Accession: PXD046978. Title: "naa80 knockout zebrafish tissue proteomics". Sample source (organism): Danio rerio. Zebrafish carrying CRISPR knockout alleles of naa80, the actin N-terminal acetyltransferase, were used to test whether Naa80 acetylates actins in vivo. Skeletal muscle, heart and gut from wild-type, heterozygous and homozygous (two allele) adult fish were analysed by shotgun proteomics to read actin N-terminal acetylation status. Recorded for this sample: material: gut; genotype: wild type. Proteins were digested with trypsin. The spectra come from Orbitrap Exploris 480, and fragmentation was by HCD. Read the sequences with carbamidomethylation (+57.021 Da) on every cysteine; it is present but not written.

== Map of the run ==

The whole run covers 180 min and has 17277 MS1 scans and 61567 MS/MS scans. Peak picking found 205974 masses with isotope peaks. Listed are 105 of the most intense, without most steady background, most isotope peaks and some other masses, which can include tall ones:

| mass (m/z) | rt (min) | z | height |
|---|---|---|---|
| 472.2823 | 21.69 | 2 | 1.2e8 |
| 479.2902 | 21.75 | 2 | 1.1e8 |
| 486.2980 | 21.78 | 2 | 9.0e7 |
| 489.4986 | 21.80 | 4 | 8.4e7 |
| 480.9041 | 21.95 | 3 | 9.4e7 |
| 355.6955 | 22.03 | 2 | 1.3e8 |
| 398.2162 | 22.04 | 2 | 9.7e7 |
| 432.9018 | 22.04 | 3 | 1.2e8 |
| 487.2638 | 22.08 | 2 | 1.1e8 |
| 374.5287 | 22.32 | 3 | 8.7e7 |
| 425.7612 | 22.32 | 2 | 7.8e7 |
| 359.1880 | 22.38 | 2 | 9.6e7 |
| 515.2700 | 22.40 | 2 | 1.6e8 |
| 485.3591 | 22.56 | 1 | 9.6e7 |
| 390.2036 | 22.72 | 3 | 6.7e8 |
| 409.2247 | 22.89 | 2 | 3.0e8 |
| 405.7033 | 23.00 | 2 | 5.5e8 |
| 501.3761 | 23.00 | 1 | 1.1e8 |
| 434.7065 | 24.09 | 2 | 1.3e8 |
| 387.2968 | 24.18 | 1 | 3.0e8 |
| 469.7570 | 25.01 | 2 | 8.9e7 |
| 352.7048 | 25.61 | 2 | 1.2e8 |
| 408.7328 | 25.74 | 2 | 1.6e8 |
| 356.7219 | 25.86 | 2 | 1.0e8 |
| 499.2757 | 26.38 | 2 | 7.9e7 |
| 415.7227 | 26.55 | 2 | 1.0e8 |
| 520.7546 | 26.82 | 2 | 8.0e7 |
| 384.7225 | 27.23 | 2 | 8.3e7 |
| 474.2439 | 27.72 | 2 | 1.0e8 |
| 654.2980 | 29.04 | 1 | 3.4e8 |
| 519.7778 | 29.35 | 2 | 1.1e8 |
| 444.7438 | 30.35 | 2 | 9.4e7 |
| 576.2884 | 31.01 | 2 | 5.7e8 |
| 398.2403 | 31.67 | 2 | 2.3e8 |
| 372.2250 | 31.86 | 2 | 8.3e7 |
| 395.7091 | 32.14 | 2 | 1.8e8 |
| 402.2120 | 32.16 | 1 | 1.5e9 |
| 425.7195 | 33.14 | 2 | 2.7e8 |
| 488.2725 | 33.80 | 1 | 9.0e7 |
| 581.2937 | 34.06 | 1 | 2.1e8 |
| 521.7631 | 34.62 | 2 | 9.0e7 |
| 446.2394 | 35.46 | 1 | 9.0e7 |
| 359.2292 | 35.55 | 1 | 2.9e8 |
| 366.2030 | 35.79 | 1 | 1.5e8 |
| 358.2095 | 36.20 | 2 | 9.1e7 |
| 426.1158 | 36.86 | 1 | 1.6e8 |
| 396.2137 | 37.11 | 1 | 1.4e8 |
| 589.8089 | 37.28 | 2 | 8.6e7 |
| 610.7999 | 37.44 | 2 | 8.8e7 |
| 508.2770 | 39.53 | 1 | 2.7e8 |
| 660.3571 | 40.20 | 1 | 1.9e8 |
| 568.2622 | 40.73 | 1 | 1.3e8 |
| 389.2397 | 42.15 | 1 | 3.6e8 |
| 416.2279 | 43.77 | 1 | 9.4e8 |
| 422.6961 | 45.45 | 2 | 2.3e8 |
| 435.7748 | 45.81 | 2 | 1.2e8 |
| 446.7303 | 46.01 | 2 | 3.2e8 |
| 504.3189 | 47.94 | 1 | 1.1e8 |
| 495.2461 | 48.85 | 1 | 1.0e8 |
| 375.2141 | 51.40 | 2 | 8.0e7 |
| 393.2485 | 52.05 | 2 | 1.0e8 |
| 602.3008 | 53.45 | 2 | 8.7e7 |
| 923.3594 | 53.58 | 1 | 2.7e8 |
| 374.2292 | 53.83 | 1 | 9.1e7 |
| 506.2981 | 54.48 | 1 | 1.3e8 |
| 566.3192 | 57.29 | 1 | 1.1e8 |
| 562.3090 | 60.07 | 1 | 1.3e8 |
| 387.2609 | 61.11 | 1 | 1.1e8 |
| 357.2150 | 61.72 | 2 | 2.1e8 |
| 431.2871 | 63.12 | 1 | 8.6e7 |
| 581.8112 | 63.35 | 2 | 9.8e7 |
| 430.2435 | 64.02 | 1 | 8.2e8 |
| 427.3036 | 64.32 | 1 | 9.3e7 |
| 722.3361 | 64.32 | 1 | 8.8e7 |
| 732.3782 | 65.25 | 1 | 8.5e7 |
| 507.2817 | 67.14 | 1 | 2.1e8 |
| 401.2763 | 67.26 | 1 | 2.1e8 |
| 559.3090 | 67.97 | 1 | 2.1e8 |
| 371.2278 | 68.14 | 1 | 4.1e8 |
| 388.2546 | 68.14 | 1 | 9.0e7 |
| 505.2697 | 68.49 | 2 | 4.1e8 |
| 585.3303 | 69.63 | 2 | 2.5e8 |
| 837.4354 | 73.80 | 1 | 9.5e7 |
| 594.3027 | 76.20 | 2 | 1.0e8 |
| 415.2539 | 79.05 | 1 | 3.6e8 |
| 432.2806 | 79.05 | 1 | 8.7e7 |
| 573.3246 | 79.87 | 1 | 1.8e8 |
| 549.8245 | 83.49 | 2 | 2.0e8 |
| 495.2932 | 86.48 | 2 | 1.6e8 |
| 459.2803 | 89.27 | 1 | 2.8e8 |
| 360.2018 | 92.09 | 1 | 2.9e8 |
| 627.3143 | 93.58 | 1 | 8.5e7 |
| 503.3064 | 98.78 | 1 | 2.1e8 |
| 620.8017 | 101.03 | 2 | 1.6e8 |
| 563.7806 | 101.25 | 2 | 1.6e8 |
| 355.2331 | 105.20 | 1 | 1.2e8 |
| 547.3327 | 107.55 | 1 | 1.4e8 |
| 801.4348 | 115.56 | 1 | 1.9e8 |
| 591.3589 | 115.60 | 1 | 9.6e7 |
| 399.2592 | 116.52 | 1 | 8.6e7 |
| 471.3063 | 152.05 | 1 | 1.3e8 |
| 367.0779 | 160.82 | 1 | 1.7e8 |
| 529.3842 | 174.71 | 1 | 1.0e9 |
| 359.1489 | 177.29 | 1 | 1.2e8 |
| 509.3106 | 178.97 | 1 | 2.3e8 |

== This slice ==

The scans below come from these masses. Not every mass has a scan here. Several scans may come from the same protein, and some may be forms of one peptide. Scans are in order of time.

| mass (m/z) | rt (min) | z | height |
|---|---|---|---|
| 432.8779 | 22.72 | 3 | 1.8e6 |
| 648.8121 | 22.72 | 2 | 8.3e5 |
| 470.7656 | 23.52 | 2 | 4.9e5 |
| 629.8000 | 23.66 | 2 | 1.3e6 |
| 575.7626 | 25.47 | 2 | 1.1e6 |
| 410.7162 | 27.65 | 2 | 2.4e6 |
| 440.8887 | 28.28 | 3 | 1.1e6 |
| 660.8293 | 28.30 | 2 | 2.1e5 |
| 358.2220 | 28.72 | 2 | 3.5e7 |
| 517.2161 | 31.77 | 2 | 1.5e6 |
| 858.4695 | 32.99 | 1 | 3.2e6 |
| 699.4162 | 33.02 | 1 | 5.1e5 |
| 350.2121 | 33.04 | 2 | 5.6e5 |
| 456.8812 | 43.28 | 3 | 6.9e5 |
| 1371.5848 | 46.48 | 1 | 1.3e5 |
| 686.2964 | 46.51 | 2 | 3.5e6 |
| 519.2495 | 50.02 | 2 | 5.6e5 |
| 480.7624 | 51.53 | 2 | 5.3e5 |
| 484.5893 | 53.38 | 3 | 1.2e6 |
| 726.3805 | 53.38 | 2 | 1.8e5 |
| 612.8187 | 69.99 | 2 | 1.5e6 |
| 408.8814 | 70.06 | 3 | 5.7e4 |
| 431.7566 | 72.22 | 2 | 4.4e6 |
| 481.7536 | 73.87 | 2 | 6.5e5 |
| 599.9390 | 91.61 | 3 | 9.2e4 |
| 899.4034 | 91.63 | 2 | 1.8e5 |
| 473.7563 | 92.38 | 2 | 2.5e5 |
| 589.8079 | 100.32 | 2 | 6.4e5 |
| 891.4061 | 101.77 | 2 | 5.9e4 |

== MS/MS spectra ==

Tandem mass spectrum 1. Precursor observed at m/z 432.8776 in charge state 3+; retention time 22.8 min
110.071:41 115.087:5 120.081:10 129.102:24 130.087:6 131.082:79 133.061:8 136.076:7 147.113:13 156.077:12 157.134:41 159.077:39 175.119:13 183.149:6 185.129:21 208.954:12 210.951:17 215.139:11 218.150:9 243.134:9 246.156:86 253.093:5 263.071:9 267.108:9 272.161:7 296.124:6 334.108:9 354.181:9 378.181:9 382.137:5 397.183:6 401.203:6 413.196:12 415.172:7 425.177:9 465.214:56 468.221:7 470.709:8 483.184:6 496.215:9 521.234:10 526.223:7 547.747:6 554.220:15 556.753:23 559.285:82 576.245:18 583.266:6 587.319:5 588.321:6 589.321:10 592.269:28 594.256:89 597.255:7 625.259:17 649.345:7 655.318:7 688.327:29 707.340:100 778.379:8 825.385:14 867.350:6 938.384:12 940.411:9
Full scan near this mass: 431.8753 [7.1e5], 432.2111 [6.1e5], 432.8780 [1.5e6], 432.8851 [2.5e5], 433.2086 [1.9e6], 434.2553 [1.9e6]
Plausible peptides:
1. IAATDHEPTDAR | 0.99
Source protein: Aminopeptidase (enpep, B8JIB4)
Assignments: 110.071 [imm. H]; 157.134 [a2]; 175.119 [y1]; 185.129 [b2]; 246.156 [y2]; 382.137 [internal DHE]; 413.196 [y7++]; 425.177 [internal ATDH]; 470.709 [y8++]; 483.184 [internal TDHE]; 521.234 [y9++]; 547.747 [y10-H2O++]; 556.753 [y10++]; 559.285 [y5]; 583.266 [y11-H2O++]; 592.269 [y11++]; 688.327 [y6]; 825.385 [y7]; 940.411 [y8]

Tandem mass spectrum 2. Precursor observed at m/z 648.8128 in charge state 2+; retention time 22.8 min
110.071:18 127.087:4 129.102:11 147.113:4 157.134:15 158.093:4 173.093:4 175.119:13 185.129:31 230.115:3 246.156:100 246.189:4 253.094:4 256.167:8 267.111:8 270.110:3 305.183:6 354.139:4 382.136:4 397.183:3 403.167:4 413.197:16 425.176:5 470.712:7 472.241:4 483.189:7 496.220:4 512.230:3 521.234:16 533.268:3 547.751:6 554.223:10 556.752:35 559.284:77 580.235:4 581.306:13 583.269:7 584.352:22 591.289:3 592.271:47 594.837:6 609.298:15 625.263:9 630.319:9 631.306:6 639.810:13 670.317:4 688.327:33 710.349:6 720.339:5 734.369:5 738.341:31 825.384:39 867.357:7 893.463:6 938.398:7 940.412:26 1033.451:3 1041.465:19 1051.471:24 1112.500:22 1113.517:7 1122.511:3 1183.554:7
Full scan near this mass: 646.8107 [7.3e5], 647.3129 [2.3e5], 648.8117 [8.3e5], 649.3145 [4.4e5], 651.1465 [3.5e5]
The same neutral mass as scan 1, at another charge and at about the same time. Recurring here: that scan's y6, y7, y7++, y8, y8++, y9++, y10++ and y11++.
Plausible peptides:
1. IAATDHEPTDAR | 0.99
Source protein: Aminopeptidase (enpep, B8JIB4)
Assignments: 110.071 [imm. H]; 157.134 [a2]; 158.093 [y1-NH3]; 173.093 [internal AT]; 175.119 [y1]; 185.129 [b2]; 246.156 [y2]; 253.094 [internal DH]; 256.167 [b3]; 267.111 [internal HE]; 354.139 [internal TDH]; 382.136 [internal DHE]; 413.197 [y7++]; 425.176 [internal ATDH]; 470.712 [y8++]; 472.241 [b5]; 512.230 [y9-H2O++]; 521.234 [y9++]; 547.751 [y10-H2O++]; 556.752 [y10++]; 559.284 [y5]; 581.306 [a6]; 583.269 [y11-H2O++]; 591.289 [b6-H2O]; 592.271 [y11++]; 609.298 [b6]; 639.810 [precursor-H2O++]; 670.317 [y6-H2O]; 688.327 [y6]; 710.349 [a7]; 720.339 [b7-H2O]; 738.341 [b7]; 825.384 [y7]; 940.412 [y8]; 1033.451 [b10-H2O]; 1041.465 [y9]; 1051.471 [b10]; 1112.500 [y10]; 1122.511 [b11]

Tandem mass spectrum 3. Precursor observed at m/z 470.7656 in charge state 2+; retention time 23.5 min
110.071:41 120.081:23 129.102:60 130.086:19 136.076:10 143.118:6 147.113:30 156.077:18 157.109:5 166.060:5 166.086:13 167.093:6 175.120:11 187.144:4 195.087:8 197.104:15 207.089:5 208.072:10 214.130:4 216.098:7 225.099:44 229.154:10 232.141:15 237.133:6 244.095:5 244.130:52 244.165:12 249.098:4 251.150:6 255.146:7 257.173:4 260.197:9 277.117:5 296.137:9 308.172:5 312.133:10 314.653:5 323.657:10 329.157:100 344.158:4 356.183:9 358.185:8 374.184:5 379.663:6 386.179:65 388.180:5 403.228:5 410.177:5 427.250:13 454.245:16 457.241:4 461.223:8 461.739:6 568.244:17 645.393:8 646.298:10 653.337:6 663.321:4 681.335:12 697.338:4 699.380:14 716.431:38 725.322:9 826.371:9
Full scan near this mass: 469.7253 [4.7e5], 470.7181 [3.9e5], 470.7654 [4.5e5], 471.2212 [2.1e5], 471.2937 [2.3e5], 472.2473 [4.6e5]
Plausible peptides:
1. SHATNGLIK | 0.99
Source protein: Aminopeptidase (enpep, B8JIB4)
Assignments: 110.071 [imm. H]; 129.102 [y1-H2O]; 130.086 [y1-NH3]; 147.113 [y1]; 197.104 [a2]; 207.089 [b2-H2O]; 225.099 [b2]; 260.197 [y2]; 296.137 [b3]; 344.158 [internal ATNG]; 427.250 [y8++]; 568.244 [b6]; 645.393 [y6]; 653.337 [a7]; 663.321 [b7-H2O]; 681.335 [b7]; 716.431 [y7]

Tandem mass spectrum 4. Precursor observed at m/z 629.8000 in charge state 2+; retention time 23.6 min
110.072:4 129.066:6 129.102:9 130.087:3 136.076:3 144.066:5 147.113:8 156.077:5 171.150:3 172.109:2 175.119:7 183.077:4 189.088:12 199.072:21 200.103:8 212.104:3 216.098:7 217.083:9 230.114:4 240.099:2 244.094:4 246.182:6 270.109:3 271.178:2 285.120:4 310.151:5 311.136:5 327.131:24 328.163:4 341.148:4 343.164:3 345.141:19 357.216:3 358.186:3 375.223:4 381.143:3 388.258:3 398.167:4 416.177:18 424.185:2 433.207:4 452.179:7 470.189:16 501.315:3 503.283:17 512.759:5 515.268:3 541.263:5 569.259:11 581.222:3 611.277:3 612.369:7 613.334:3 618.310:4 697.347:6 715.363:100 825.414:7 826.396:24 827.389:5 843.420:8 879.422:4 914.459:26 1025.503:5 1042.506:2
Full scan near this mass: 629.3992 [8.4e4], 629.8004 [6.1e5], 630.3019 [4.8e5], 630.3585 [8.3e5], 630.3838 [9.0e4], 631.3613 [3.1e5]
Plausible peptides:
1. DTQAQPDGAEVK | 0.99
Source protein: Neutral alpha-glucosidase AB (ganabb, F1Q6Z9)
Assignments: 129.066 [internal GA]; 129.102 [y1-H2O]; 130.087 [y1-NH3]; 147.113 [y1]; 172.109 [internal QA-CO]; 189.088 [a2]; 199.072 [b2-H2O]; 200.103 [internal QA]; 212.104 [internal TQ-H2O]; 217.083 [b2]; 230.114 [internal TQ]; 244.094 [internal DGA]; 246.182 [y2]; 270.109 [internal PDG]; 327.131 [b3-H2O]; 328.163 [internal QAQ]; 341.148 [internal QPD]; 345.141 [b3]; 357.216 [y3-H2O]; 358.186 [y7++]; 375.223 [y3]; 398.167 [b4-H2O]; 416.177 [b4]; 470.189 [internal PDGAE]; 503.283 [y5]; 512.759 [y10-H2O++]; 569.259 [internal PDGAEV]; 618.310 [y6]; 697.347 [y7-H2O]; 715.363 [y7]; 825.414 [y8-H2O]; 826.396 [y8-NH3]; 843.420 [y8]; 914.459 [y9]

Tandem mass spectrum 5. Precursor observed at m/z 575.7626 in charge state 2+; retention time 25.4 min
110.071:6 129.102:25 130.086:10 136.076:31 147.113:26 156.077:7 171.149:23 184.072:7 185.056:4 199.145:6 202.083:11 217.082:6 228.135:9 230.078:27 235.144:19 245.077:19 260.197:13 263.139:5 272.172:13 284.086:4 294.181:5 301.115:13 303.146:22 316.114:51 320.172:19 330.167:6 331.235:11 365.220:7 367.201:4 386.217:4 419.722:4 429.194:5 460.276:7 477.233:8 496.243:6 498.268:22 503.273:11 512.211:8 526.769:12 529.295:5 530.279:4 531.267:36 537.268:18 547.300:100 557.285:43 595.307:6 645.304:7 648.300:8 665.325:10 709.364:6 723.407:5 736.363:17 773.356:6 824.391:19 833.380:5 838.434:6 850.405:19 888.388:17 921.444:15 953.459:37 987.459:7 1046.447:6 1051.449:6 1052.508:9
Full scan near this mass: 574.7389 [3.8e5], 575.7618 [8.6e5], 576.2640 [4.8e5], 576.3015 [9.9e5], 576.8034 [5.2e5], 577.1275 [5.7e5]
Plausible peptides:
1. NDANAQGDAFK | 0.99
Source protein: U1 small nuclear ribonucleoprotein 70 kDa (snrnp70, Q6DRE8)
Assignments: 129.102 [y1-H2O]; 130.086 [y1-NH3]; 147.113 [y1]; 202.083 [a2]; 230.078 [b2]; 284.086 [b3-NH3]; 294.181 [y2]; 301.115 [b3]; 365.220 [y3]; 537.268 [y5]; 648.300 [y6-NH3]; 665.325 [y6]; 736.363 [y7]; 833.380 [y8-NH3]; 850.405 [y8]; 921.444 [y9]

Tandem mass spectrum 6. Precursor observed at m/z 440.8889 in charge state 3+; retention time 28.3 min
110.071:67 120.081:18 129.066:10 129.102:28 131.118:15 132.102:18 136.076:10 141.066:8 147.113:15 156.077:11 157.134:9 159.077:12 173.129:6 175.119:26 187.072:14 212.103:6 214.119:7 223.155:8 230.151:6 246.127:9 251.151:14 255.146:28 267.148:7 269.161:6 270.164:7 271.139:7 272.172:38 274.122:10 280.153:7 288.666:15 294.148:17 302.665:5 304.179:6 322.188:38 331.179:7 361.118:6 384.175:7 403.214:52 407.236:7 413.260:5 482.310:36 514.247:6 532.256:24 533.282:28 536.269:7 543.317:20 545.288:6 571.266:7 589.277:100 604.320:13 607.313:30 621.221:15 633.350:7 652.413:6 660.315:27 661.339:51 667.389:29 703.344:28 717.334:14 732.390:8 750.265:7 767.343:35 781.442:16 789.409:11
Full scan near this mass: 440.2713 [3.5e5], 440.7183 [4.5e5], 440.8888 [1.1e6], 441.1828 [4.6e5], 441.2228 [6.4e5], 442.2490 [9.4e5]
Plausible peptides:
1. ALHPNAGAGEMPR | 0.99
Source protein: Aminopeptidase (enpep, B8JIB4)
Assignments: 110.071 [imm. H]; 129.066 [internal AG]; 157.134 [a2]; 159.077 [internal GE-CO]; 175.119 [y1]; 187.072 [internal GE]; 212.103 [internal PN]; 223.155 [internal LH-CO]; 251.151 [internal LH]; 255.146 [y2-NH3]; 267.148 [b5++]; 272.172 [y2]; 294.148 [b6-NH3++]; 302.665 [b6++]; 304.179 [b3-H2O]; 322.188 [b3]; 331.179 [b7++]; 403.214 [y3]; 514.247 [y4-H2O]; 532.256 [y4]; 533.282 [b5]; 571.266 [y5-H2O]; 589.277 [y5]; 604.320 [b6]; 633.350 [a7]; 660.315 [y6]; 661.339 [b7]; 717.334 [y7]; 732.390 [b8]; 789.409 [b9]

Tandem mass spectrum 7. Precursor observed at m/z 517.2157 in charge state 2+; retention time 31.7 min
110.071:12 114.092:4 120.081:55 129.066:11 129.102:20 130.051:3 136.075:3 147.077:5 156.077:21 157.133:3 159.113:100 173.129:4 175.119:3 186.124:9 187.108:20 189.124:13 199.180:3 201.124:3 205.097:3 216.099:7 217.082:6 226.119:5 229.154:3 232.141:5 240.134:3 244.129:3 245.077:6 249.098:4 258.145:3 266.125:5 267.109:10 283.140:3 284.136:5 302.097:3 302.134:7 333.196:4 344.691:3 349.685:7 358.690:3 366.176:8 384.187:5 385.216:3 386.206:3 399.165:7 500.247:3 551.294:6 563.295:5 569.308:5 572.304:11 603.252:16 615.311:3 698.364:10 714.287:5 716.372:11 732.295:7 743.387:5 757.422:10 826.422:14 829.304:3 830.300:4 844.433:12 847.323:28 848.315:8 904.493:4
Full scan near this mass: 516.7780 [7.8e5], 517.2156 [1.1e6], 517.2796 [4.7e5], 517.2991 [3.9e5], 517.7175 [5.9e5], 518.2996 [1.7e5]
Plausible peptides:
1. SVDEGFDQH | 0.99
Source protein: Neutral alpha-glucosidase AB (ganabb, F1Q6Z9)
Assignments: 110.071 [imm. H]; 120.081 [imm. F]; 156.077 [y1]; 159.113 [a2]; 187.108 [b2]; 205.097 [internal GF]; 217.082 [internal DE-CO]; 245.077 [internal DE]; 266.125 [y2-H2O]; 267.109 [y2-NH3]; 284.136 [y2]; 302.097 [internal DEG]; 302.134 [b3]; 399.165 [y3]; 603.252 [y5]; 714.287 [y6-H2O]; 732.295 [y6]; 830.300 [y7-NH3]; 847.323 [y7]

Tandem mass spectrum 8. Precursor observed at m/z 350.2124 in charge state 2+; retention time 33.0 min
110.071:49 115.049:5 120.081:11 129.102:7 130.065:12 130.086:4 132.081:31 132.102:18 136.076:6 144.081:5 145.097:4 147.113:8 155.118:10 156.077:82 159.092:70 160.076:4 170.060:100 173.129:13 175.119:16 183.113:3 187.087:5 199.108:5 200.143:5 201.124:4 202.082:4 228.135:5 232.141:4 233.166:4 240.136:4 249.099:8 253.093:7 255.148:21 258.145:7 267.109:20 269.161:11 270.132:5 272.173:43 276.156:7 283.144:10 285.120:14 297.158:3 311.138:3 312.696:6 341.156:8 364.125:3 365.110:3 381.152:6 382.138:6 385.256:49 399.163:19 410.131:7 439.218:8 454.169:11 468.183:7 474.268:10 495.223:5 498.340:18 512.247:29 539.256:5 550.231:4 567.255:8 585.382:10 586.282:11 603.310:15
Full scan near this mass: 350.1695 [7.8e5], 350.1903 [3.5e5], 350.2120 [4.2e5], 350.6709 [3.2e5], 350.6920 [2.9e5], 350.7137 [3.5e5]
Plausible peptides:
1. GGSIIPR | 0.98
Source protein: Neutral alpha-glucosidase AB (ganabb, F1Q6Z9)
Assignments: 115.049 [b2]; 175.119 [y1]; 202.082 [b3]; 255.148 [y2-NH3]; 272.173 [y2]; 297.158 [b4-H2O]; 312.696 [y6-H2O++]; 385.256 [y3]; 498.340 [y4]

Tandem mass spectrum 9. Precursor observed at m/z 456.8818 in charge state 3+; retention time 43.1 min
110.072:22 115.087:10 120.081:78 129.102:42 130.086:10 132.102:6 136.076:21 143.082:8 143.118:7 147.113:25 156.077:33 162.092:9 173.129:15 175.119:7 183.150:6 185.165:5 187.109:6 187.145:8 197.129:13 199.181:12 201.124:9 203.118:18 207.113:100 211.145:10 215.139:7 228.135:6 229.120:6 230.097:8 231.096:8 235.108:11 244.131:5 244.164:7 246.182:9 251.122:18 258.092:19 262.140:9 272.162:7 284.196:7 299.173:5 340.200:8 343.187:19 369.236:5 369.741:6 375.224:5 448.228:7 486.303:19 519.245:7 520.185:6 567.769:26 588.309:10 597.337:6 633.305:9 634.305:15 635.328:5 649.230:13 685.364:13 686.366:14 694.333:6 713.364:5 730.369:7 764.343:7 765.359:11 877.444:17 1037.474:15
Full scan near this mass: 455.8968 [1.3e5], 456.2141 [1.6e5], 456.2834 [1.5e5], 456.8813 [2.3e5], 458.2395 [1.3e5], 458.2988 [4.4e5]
Plausible peptides:
1. SFPCFDEPNKK | 0.90
Source protein: Aminopeptidase (enpep, B8JIB4)
Assignments: 120.081 [imm. F]; 129.102 [y1-H2O]; 130.086 [y1-NH3]; 147.113 [y1]; 207.113 [a2]; 235.108 [b2]; 299.173 [y5-H2O++]; 340.200 [internal PNK]; 486.303 [y4]; 519.245 [y8++]; 520.185 [internal PCFD]; 567.769 [y9++]; 597.337 [y5-H2O]; 649.230 [internal PCFDE]; 730.369 [y6]; 877.444 [y7]; 1037.474 [y8]

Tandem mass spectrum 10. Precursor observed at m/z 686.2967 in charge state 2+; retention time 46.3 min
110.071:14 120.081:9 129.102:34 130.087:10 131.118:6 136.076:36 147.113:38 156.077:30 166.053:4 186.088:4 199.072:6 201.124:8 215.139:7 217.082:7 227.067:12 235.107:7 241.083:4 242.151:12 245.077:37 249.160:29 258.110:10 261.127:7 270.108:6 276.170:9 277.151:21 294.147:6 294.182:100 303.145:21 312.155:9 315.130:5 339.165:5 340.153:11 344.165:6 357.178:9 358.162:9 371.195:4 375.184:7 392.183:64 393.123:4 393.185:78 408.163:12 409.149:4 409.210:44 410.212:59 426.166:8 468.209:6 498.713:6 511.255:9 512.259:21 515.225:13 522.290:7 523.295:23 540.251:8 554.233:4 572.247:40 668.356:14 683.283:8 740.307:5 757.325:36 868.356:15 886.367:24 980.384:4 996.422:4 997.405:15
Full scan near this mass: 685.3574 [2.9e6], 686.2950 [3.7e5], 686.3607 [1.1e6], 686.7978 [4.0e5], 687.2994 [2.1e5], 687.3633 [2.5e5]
Plausible peptides:
1. EDLQEGQGPDFH | 0.99
Source protein: UPF0462 protein C4orf33 homolog (zgc:77739, Q6P2T7)
Assignments: 110.071 [imm. H]; 120.081 [imm. F]; 156.077 [y1]; 217.082 [a2]; 227.067 [b2-H2O]; 245.077 [b2]; 270.108 [internal GPD]; 303.145 [y2]; 315.130 [internal QEG]; 340.153 [b3-H2O]; 357.178 [internal DLQ]; 358.162 [b3]; 371.195 [internal LQE]; 468.209 [b4-H2O]; 498.713 [y9-H2O++]; 515.225 [y4]; 554.233 [y5-H2O]; 572.247 [y5]; 683.283 [y6-NH3]; 740.307 [y7-NH3]; 757.325 [y7]; 868.356 [y8-H2O]; 886.367 [y8]; 996.422 [y9-H2O]; 997.405 [y9-NH3]

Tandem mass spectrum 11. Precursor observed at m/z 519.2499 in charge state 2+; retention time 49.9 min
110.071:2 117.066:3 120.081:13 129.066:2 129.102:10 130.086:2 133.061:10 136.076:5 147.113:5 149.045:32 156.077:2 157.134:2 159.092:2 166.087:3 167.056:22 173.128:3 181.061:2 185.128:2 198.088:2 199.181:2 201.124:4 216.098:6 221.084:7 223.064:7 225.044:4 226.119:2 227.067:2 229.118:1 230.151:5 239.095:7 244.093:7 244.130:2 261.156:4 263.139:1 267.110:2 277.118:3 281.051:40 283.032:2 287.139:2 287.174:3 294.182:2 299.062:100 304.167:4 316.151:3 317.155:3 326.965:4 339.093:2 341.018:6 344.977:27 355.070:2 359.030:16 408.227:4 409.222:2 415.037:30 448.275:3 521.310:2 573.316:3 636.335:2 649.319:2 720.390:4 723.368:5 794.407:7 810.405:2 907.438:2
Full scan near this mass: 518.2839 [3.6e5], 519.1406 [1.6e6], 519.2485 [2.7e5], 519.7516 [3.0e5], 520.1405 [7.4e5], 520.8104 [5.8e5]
Plausible peptides:
1. DQASDIFNK | 0.90
Source protein: Aminopeptidase (enpep, B8JIB4)
Assignments: 120.081 [imm. F]; 129.102 [y1-H2O]; 130.086 [y1-NH3]; 147.113 [y1]; 216.098 [a2]; 227.067 [b2-NH3]; 244.093 [b2]; 244.130 [y2-NH3]; 261.156 [y2]; 287.139 [a3]; 408.227 [y3]; 521.310 [y4]; 636.335 [y5]; 723.368 [y6]; 794.407 [y7]

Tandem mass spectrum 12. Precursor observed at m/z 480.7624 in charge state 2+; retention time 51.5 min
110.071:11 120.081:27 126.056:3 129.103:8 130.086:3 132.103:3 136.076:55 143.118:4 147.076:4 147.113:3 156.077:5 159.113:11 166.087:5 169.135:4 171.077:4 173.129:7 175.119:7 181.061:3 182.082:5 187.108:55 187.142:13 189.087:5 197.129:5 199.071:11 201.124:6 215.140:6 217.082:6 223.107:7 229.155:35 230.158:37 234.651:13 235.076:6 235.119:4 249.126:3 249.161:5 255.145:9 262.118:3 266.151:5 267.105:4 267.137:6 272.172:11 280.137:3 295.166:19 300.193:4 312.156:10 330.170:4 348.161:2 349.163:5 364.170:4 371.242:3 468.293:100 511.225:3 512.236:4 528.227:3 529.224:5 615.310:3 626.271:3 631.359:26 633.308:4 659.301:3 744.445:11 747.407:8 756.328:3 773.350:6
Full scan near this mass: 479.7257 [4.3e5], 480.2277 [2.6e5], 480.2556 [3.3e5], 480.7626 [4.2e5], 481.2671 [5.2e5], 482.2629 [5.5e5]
Plausible peptides:
1. ESLYPVPR | 0.99
Source protein: UPF0462 protein C4orf33 homolog (zgc:77739, Q6P2T7)
Assignments: 136.076 [imm. Y]; 169.135 [internal PV-CO]; 173.129 [internal SL-CO]; 175.119 [y1]; 189.087 [a2]; 197.129 [internal PV]; 199.071 [b2-H2O]; 201.124 [internal SL]; 217.082 [b2]; 234.651 [y4++]; 255.145 [y2-NH3]; 272.172 [y2]; 312.156 [b3-H2O]; 330.170 [b3]; 371.242 [y3]; 468.293 [y4]; 631.359 [y5]; 744.445 [y6]

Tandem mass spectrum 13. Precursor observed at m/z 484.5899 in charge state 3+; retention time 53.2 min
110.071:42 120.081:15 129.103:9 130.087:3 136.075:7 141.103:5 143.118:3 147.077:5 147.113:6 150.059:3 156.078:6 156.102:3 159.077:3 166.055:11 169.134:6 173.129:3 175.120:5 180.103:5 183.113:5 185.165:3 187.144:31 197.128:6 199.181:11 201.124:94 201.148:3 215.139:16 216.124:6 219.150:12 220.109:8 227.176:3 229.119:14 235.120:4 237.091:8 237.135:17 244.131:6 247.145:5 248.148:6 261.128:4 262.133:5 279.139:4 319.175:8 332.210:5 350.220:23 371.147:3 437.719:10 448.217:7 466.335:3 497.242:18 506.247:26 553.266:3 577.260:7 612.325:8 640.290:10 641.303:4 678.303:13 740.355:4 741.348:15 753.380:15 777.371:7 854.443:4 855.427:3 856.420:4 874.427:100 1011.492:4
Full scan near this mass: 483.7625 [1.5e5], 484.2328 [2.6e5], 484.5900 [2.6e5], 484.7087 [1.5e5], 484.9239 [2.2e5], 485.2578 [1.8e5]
Plausible peptides:
1. DLLVHPVTEEGSR | 0.99
Source protein: Neutral alpha-glucosidase AB (ganabb, F1Q6Z9)
Assignments: 110.071 [imm. H]; 169.134 [internal PV-CO]; 175.120 [y1]; 197.128 [internal PV]; 199.181 [internal LL-CO]; 201.124 [a2]; 227.176 [internal LL]; 229.119 [b2]; 235.120 [internal HP]; 237.135 [internal VH]; 319.175 [y3]; 350.220 [internal LVH]; 437.719 [y8++]; 448.217 [y4]; 497.242 [y9-H2O++]; 506.247 [y9++]; 577.260 [y5]; 612.325 [y11++]; 678.303 [y6]; 777.371 [y7]; 856.420 [y8-H2O]; 874.427 [y8]; 1011.492 [y9]

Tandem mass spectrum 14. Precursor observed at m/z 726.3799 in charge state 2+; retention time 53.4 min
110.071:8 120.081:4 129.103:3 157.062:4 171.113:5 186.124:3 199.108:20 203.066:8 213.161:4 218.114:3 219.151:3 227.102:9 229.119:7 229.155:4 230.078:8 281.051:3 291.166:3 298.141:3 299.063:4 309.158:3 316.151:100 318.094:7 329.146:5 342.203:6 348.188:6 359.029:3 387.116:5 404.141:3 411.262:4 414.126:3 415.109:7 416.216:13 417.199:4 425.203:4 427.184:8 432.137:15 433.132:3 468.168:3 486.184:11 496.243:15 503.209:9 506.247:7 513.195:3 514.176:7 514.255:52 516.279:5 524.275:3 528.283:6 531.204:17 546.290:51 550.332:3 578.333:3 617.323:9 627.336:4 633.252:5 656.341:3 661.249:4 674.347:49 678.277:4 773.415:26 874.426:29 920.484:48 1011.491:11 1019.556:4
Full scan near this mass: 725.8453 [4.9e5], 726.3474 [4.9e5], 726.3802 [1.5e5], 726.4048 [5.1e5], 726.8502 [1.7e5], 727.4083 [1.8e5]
Same neutral mass as scan 13, in a different charge state and at about the same time. Shared peaks include scan 13's b2, y8, y9 and y9++.
Plausible peptides:
1. DLLVHPVTEEGSR | 0.90
Source protein: Neutral alpha-glucosidase AB (ganabb, F1Q6Z9)
Assignments: 110.071 [imm. H]; 229.119 [b2]; 342.203 [b3]; 506.247 [y9++]; 578.333 [b5]; 874.426 [y8]; 1011.491 [y9]

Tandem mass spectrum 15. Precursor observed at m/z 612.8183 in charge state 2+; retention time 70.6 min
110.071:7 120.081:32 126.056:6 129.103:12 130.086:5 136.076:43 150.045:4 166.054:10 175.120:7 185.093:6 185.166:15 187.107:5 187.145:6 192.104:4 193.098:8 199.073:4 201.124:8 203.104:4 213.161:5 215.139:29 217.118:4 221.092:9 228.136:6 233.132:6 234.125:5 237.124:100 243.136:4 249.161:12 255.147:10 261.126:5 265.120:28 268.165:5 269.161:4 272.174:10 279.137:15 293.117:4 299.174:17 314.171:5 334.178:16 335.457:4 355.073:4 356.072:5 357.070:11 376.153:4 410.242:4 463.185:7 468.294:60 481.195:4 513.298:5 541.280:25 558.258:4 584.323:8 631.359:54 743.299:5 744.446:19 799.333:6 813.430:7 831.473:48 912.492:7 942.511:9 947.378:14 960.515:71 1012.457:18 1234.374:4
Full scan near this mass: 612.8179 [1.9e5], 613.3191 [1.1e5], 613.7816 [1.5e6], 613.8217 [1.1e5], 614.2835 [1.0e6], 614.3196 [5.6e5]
Relative to scan 12, this peptide measures about 264.11 Da heavier. The peaks in common include that scan's y1, y2, y4, y5 and y6. Moved by the same mass: that scan's b2 to 481.195 (b4 here).
Plausible peptides:
1. TYESLYPVPR | 0.99
Source protein: UPF0462 protein C4orf33 homolog (zgc:77739, Q6P2T7)
Assignments: 136.076 [imm. Y]; 175.120 [y1]; 201.124 [internal SL]; 237.124 [a2]; 255.147 [y2-NH3]; 261.126 [internal YP]; 265.120 [b2]; 272.174 [y2]; 293.117 [internal YE]; 376.153 [b3-H2O]; 463.185 [b4-H2O]; 468.294 [y4]; 481.195 [b4]; 631.359 [y5]; 744.446 [y6]; 831.473 [y7]; 942.511 [y8-H2O]; 960.515 [y8]

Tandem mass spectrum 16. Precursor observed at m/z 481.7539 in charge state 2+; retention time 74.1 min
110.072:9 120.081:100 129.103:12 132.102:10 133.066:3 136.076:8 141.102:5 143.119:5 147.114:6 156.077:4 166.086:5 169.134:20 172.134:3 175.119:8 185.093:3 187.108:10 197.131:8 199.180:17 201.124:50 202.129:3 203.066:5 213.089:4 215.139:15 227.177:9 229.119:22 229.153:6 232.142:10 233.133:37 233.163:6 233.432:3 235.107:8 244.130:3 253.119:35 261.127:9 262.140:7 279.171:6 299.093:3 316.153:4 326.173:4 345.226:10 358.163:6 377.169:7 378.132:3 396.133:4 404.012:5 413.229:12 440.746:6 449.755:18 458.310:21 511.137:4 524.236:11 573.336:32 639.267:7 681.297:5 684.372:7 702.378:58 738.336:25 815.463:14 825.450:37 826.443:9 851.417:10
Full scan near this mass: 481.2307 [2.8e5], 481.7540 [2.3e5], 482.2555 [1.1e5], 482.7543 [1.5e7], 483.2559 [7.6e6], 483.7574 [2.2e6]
Plausible peptides:
1. M(+15.99)LEDLLGR | 0.99
Source protein: Aminopeptidase (enpep, B8JIB4)
Assignments: 175.119 [y1]; 232.142 [y2]; 233.133 [a2]; 261.127 [b2]; 326.173 [b3-CH4SO]; 345.226 [y3]; 358.163 [internal LED]; 449.755 [precursor-CH4SO++]; 458.310 [y4]; 573.336 [y5]; 684.372 [y6-H2O]; 702.378 [y6]; 815.463 [y7]

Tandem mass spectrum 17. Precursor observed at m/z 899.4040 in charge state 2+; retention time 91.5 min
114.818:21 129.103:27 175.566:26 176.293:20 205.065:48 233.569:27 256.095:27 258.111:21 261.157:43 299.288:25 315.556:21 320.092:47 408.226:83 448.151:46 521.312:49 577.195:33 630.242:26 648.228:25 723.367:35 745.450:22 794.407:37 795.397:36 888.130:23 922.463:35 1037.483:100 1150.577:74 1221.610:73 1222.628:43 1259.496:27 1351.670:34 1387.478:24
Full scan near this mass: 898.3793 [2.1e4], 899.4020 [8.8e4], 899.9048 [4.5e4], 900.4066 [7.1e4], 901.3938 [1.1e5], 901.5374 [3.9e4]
Relative to scan 11, this peptide measures about 760.31 Da heavier. Shared peaks include that scan's y2, y3, y4, y6 and y7.
Plausible peptides:
1. M(+15.99)GDQEALDQASDIFNK | 0.99
Source protein: Aminopeptidase (enpep, B8JIB4)
Assignments: 129.103 [y1-H2O]; 205.065 [b2]; 256.095 [b3-CH4SO]; 258.111 [internal QE]; 261.157 [y2]; 320.092 [b3]; 408.226 [y3]; 448.151 [b4]; 521.312 [y4]; 577.195 [b5]; 648.228 [b6]; 723.367 [y6]; 794.407 [y7]; 922.463 [y8]; 1037.483 [y9]; 1150.577 [y10]; 1221.610 [y11]; 1259.496 [b12-H2O]

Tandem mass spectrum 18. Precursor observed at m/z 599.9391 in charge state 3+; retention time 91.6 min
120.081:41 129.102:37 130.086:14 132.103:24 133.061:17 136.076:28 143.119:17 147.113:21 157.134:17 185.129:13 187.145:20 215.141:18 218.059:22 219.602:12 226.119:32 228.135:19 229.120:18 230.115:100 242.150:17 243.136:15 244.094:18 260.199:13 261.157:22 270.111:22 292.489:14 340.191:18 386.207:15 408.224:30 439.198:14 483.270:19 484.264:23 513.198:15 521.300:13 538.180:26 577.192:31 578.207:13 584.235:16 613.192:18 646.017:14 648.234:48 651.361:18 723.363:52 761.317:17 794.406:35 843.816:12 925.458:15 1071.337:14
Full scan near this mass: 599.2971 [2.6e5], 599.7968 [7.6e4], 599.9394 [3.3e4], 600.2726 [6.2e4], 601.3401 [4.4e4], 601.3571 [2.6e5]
The same neutral mass as scan 17, in a different charge state and at about the same time. Recurring here: that scan's b5, b6, y2, y3, y4, y6 and y7.
Plausible peptides:
1. M(+15.99)GDQEALDQASDIFNK | 0.99
Source protein: Aminopeptidase (enpep, B8JIB4)
Assignments: 120.081 [imm. F]; 129.102 [y1-H2O]; 130.086 [y1-NH3]; 147.113 [y1]; 261.157 [y2]; 408.224 [y3]; 513.198 [b5-CH4SO]; 521.300 [y4]; 577.192 [b5]; 584.235 [b6-CH4SO]; 648.234 [b6]; 723.363 [y6]; 761.317 [b7]; 794.406 [y7]

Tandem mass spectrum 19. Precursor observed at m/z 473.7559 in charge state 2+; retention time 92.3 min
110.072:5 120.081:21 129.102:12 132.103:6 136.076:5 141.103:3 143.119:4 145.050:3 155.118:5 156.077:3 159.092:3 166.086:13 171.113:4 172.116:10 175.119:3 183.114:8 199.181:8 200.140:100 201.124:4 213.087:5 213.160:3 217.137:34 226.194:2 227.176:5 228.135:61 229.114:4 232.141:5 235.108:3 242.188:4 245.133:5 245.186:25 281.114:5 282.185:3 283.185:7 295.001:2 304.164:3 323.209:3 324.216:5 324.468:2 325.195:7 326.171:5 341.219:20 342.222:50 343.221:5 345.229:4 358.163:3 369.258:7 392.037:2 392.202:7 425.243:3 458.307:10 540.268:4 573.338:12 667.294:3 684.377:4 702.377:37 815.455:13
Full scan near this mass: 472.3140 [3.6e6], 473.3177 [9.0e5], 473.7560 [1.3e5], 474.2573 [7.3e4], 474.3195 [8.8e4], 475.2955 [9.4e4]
Relative to scan 16, this peptide measures about 16.00 Da lighter. Recurring here: scan 16's y1, y2, y3, y4, y5, y6 and y7. Shifted by that mass: scan 16's b2 to 245.133.
Plausible peptides:
1. MLEDLLGR | 0.99
Source protein: Aminopeptidase (enpep, B8JIB4)
Assignments: 175.119 [y1]; 217.137 [a2]; 232.141 [y2]; 245.133 [b2]; 345.229 [y3]; 358.163 [internal LED]; 458.307 [y4]; 573.338 [y5]; 684.377 [y6-H2O]; 702.377 [y6]; 815.455 [y7]

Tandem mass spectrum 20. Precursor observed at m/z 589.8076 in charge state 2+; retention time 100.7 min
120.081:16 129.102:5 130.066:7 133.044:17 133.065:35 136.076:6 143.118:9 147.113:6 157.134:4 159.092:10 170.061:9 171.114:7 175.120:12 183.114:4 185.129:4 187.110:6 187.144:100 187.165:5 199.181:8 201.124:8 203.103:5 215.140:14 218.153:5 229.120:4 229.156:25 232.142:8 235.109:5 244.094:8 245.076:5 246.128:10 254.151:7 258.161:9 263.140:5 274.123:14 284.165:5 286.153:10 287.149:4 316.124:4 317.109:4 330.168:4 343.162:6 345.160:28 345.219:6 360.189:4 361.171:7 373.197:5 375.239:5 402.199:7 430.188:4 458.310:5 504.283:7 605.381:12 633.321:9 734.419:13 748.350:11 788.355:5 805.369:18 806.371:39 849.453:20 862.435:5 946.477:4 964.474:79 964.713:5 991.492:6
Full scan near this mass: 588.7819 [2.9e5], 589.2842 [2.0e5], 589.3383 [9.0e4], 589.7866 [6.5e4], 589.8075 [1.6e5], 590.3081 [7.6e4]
Plausible peptides:
1. TIDDEFLIGR | 0.99
Source protein: Neutral alpha-glucosidase AB (ganabb, F1Q6Z9)
Assignments: 120.081 [imm. F]; 175.120 [y1]; 187.144 [a2]; 215.140 [b2]; 232.142 [y2]; 330.168 [b3]; 458.310 [y4]; 605.381 [y5]; 734.419 [y6]; 849.453 [y7]; 946.477 [y8-H2O]; 964.474 [y8]

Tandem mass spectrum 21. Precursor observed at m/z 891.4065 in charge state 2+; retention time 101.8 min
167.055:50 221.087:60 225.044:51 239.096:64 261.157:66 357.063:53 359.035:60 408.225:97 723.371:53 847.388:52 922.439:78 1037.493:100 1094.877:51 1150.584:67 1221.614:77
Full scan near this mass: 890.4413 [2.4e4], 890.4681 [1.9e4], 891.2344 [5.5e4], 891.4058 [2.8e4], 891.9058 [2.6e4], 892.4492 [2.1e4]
Against scan 17, the neutral mass is about 15.99 Da lighter. Recurring here: that scan's y2, y3, y6, y9, y10 and y11.
Plausible peptides:
1. MGDQEALDQASDIFNK | 0.90
Source protein: Aminopeptidase (enpep, B8JIB4)
Assignments: 261.157 [y2]; 408.225 [y3]; 723.371 [y6]; 1037.493 [y9]; 1150.584 [y10]; 1221.614 [y11]

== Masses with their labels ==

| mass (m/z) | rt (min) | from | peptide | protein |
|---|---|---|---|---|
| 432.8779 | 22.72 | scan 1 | IAATDHEPTDAR | enpep |
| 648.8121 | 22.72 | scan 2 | IAATDHEPTDAR | enpep |
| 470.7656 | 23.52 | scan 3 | SHATNGLIK | enpep |
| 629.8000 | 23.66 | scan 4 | DTQAQPDGAEVK | ganabb |
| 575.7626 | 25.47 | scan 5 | NDANAQGDAFK | snrnp70 |
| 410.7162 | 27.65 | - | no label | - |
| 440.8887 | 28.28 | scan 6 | ALHPNAGAGEMPR | enpep |
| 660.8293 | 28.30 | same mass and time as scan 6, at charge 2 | ALHPNAGAGEMPR | enpep |
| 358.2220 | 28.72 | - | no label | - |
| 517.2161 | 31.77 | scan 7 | SVDEGFDQH | ganabb |
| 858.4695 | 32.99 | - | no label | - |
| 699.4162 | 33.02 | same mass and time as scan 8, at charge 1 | GGSIIPR | ganabb |
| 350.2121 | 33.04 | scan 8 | GGSIIPR | ganabb |
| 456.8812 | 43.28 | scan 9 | SFPCFDEPNKK | enpep |
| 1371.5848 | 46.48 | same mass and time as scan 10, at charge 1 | EDLQEGQGPDFH | zgc:77739 |
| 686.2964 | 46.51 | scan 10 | EDLQEGQGPDFH | zgc:77739 |
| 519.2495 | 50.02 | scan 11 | DQASDIFNK | enpep |
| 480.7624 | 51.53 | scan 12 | ESLYPVPR | zgc:77739 |
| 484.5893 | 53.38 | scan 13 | DLLVHPVTEEGSR | ganabb |
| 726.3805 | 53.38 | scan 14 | DLLVHPVTEEGSR | ganabb |
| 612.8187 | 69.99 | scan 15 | TYESLYPVPR | zgc:77739 |
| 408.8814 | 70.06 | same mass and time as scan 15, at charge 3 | TYESLYPVPR | zgc:77739 |
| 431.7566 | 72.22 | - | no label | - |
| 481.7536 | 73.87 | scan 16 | M(+15.99)LEDLLGR | enpep |
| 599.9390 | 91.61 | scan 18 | M(+15.99)GDQEALDQASDIFNK | enpep |
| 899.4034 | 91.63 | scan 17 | M(+15.99)GDQEALDQASDIFNK | enpep |
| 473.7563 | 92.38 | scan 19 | MLEDLLGR | enpep |
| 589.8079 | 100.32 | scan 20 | TIDDEFLIGR | ganabb |
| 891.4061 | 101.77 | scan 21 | MGDQEALDQASDIFNK | enpep |

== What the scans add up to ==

- Scans 1, 2, 3, 6, 9, 11, 16, 17, 18, 19 and 21: 7 peptides of Aminopeptidase (enpep, B8JIB4). These scans cover residues 208-219, 221-231, 479-486, 604-612, 749-764 and 909-921 of its 951 residues.
- Scans 4, 7, 8, 13, 14 and 20: 5 peptides of Neutral alpha-glucosidase AB (ganabb, F1Q6Z9). These scans cover residues 180-191, 404-412, 733-755 and 798-804 of its 941 residues.
- Scans 10, 12 and 15: 3 peptides of UPF0462 protein C4orf33 homolog (zgc:77739, Q6P2T7). These scans cover residues 145-166 of its 197 residues.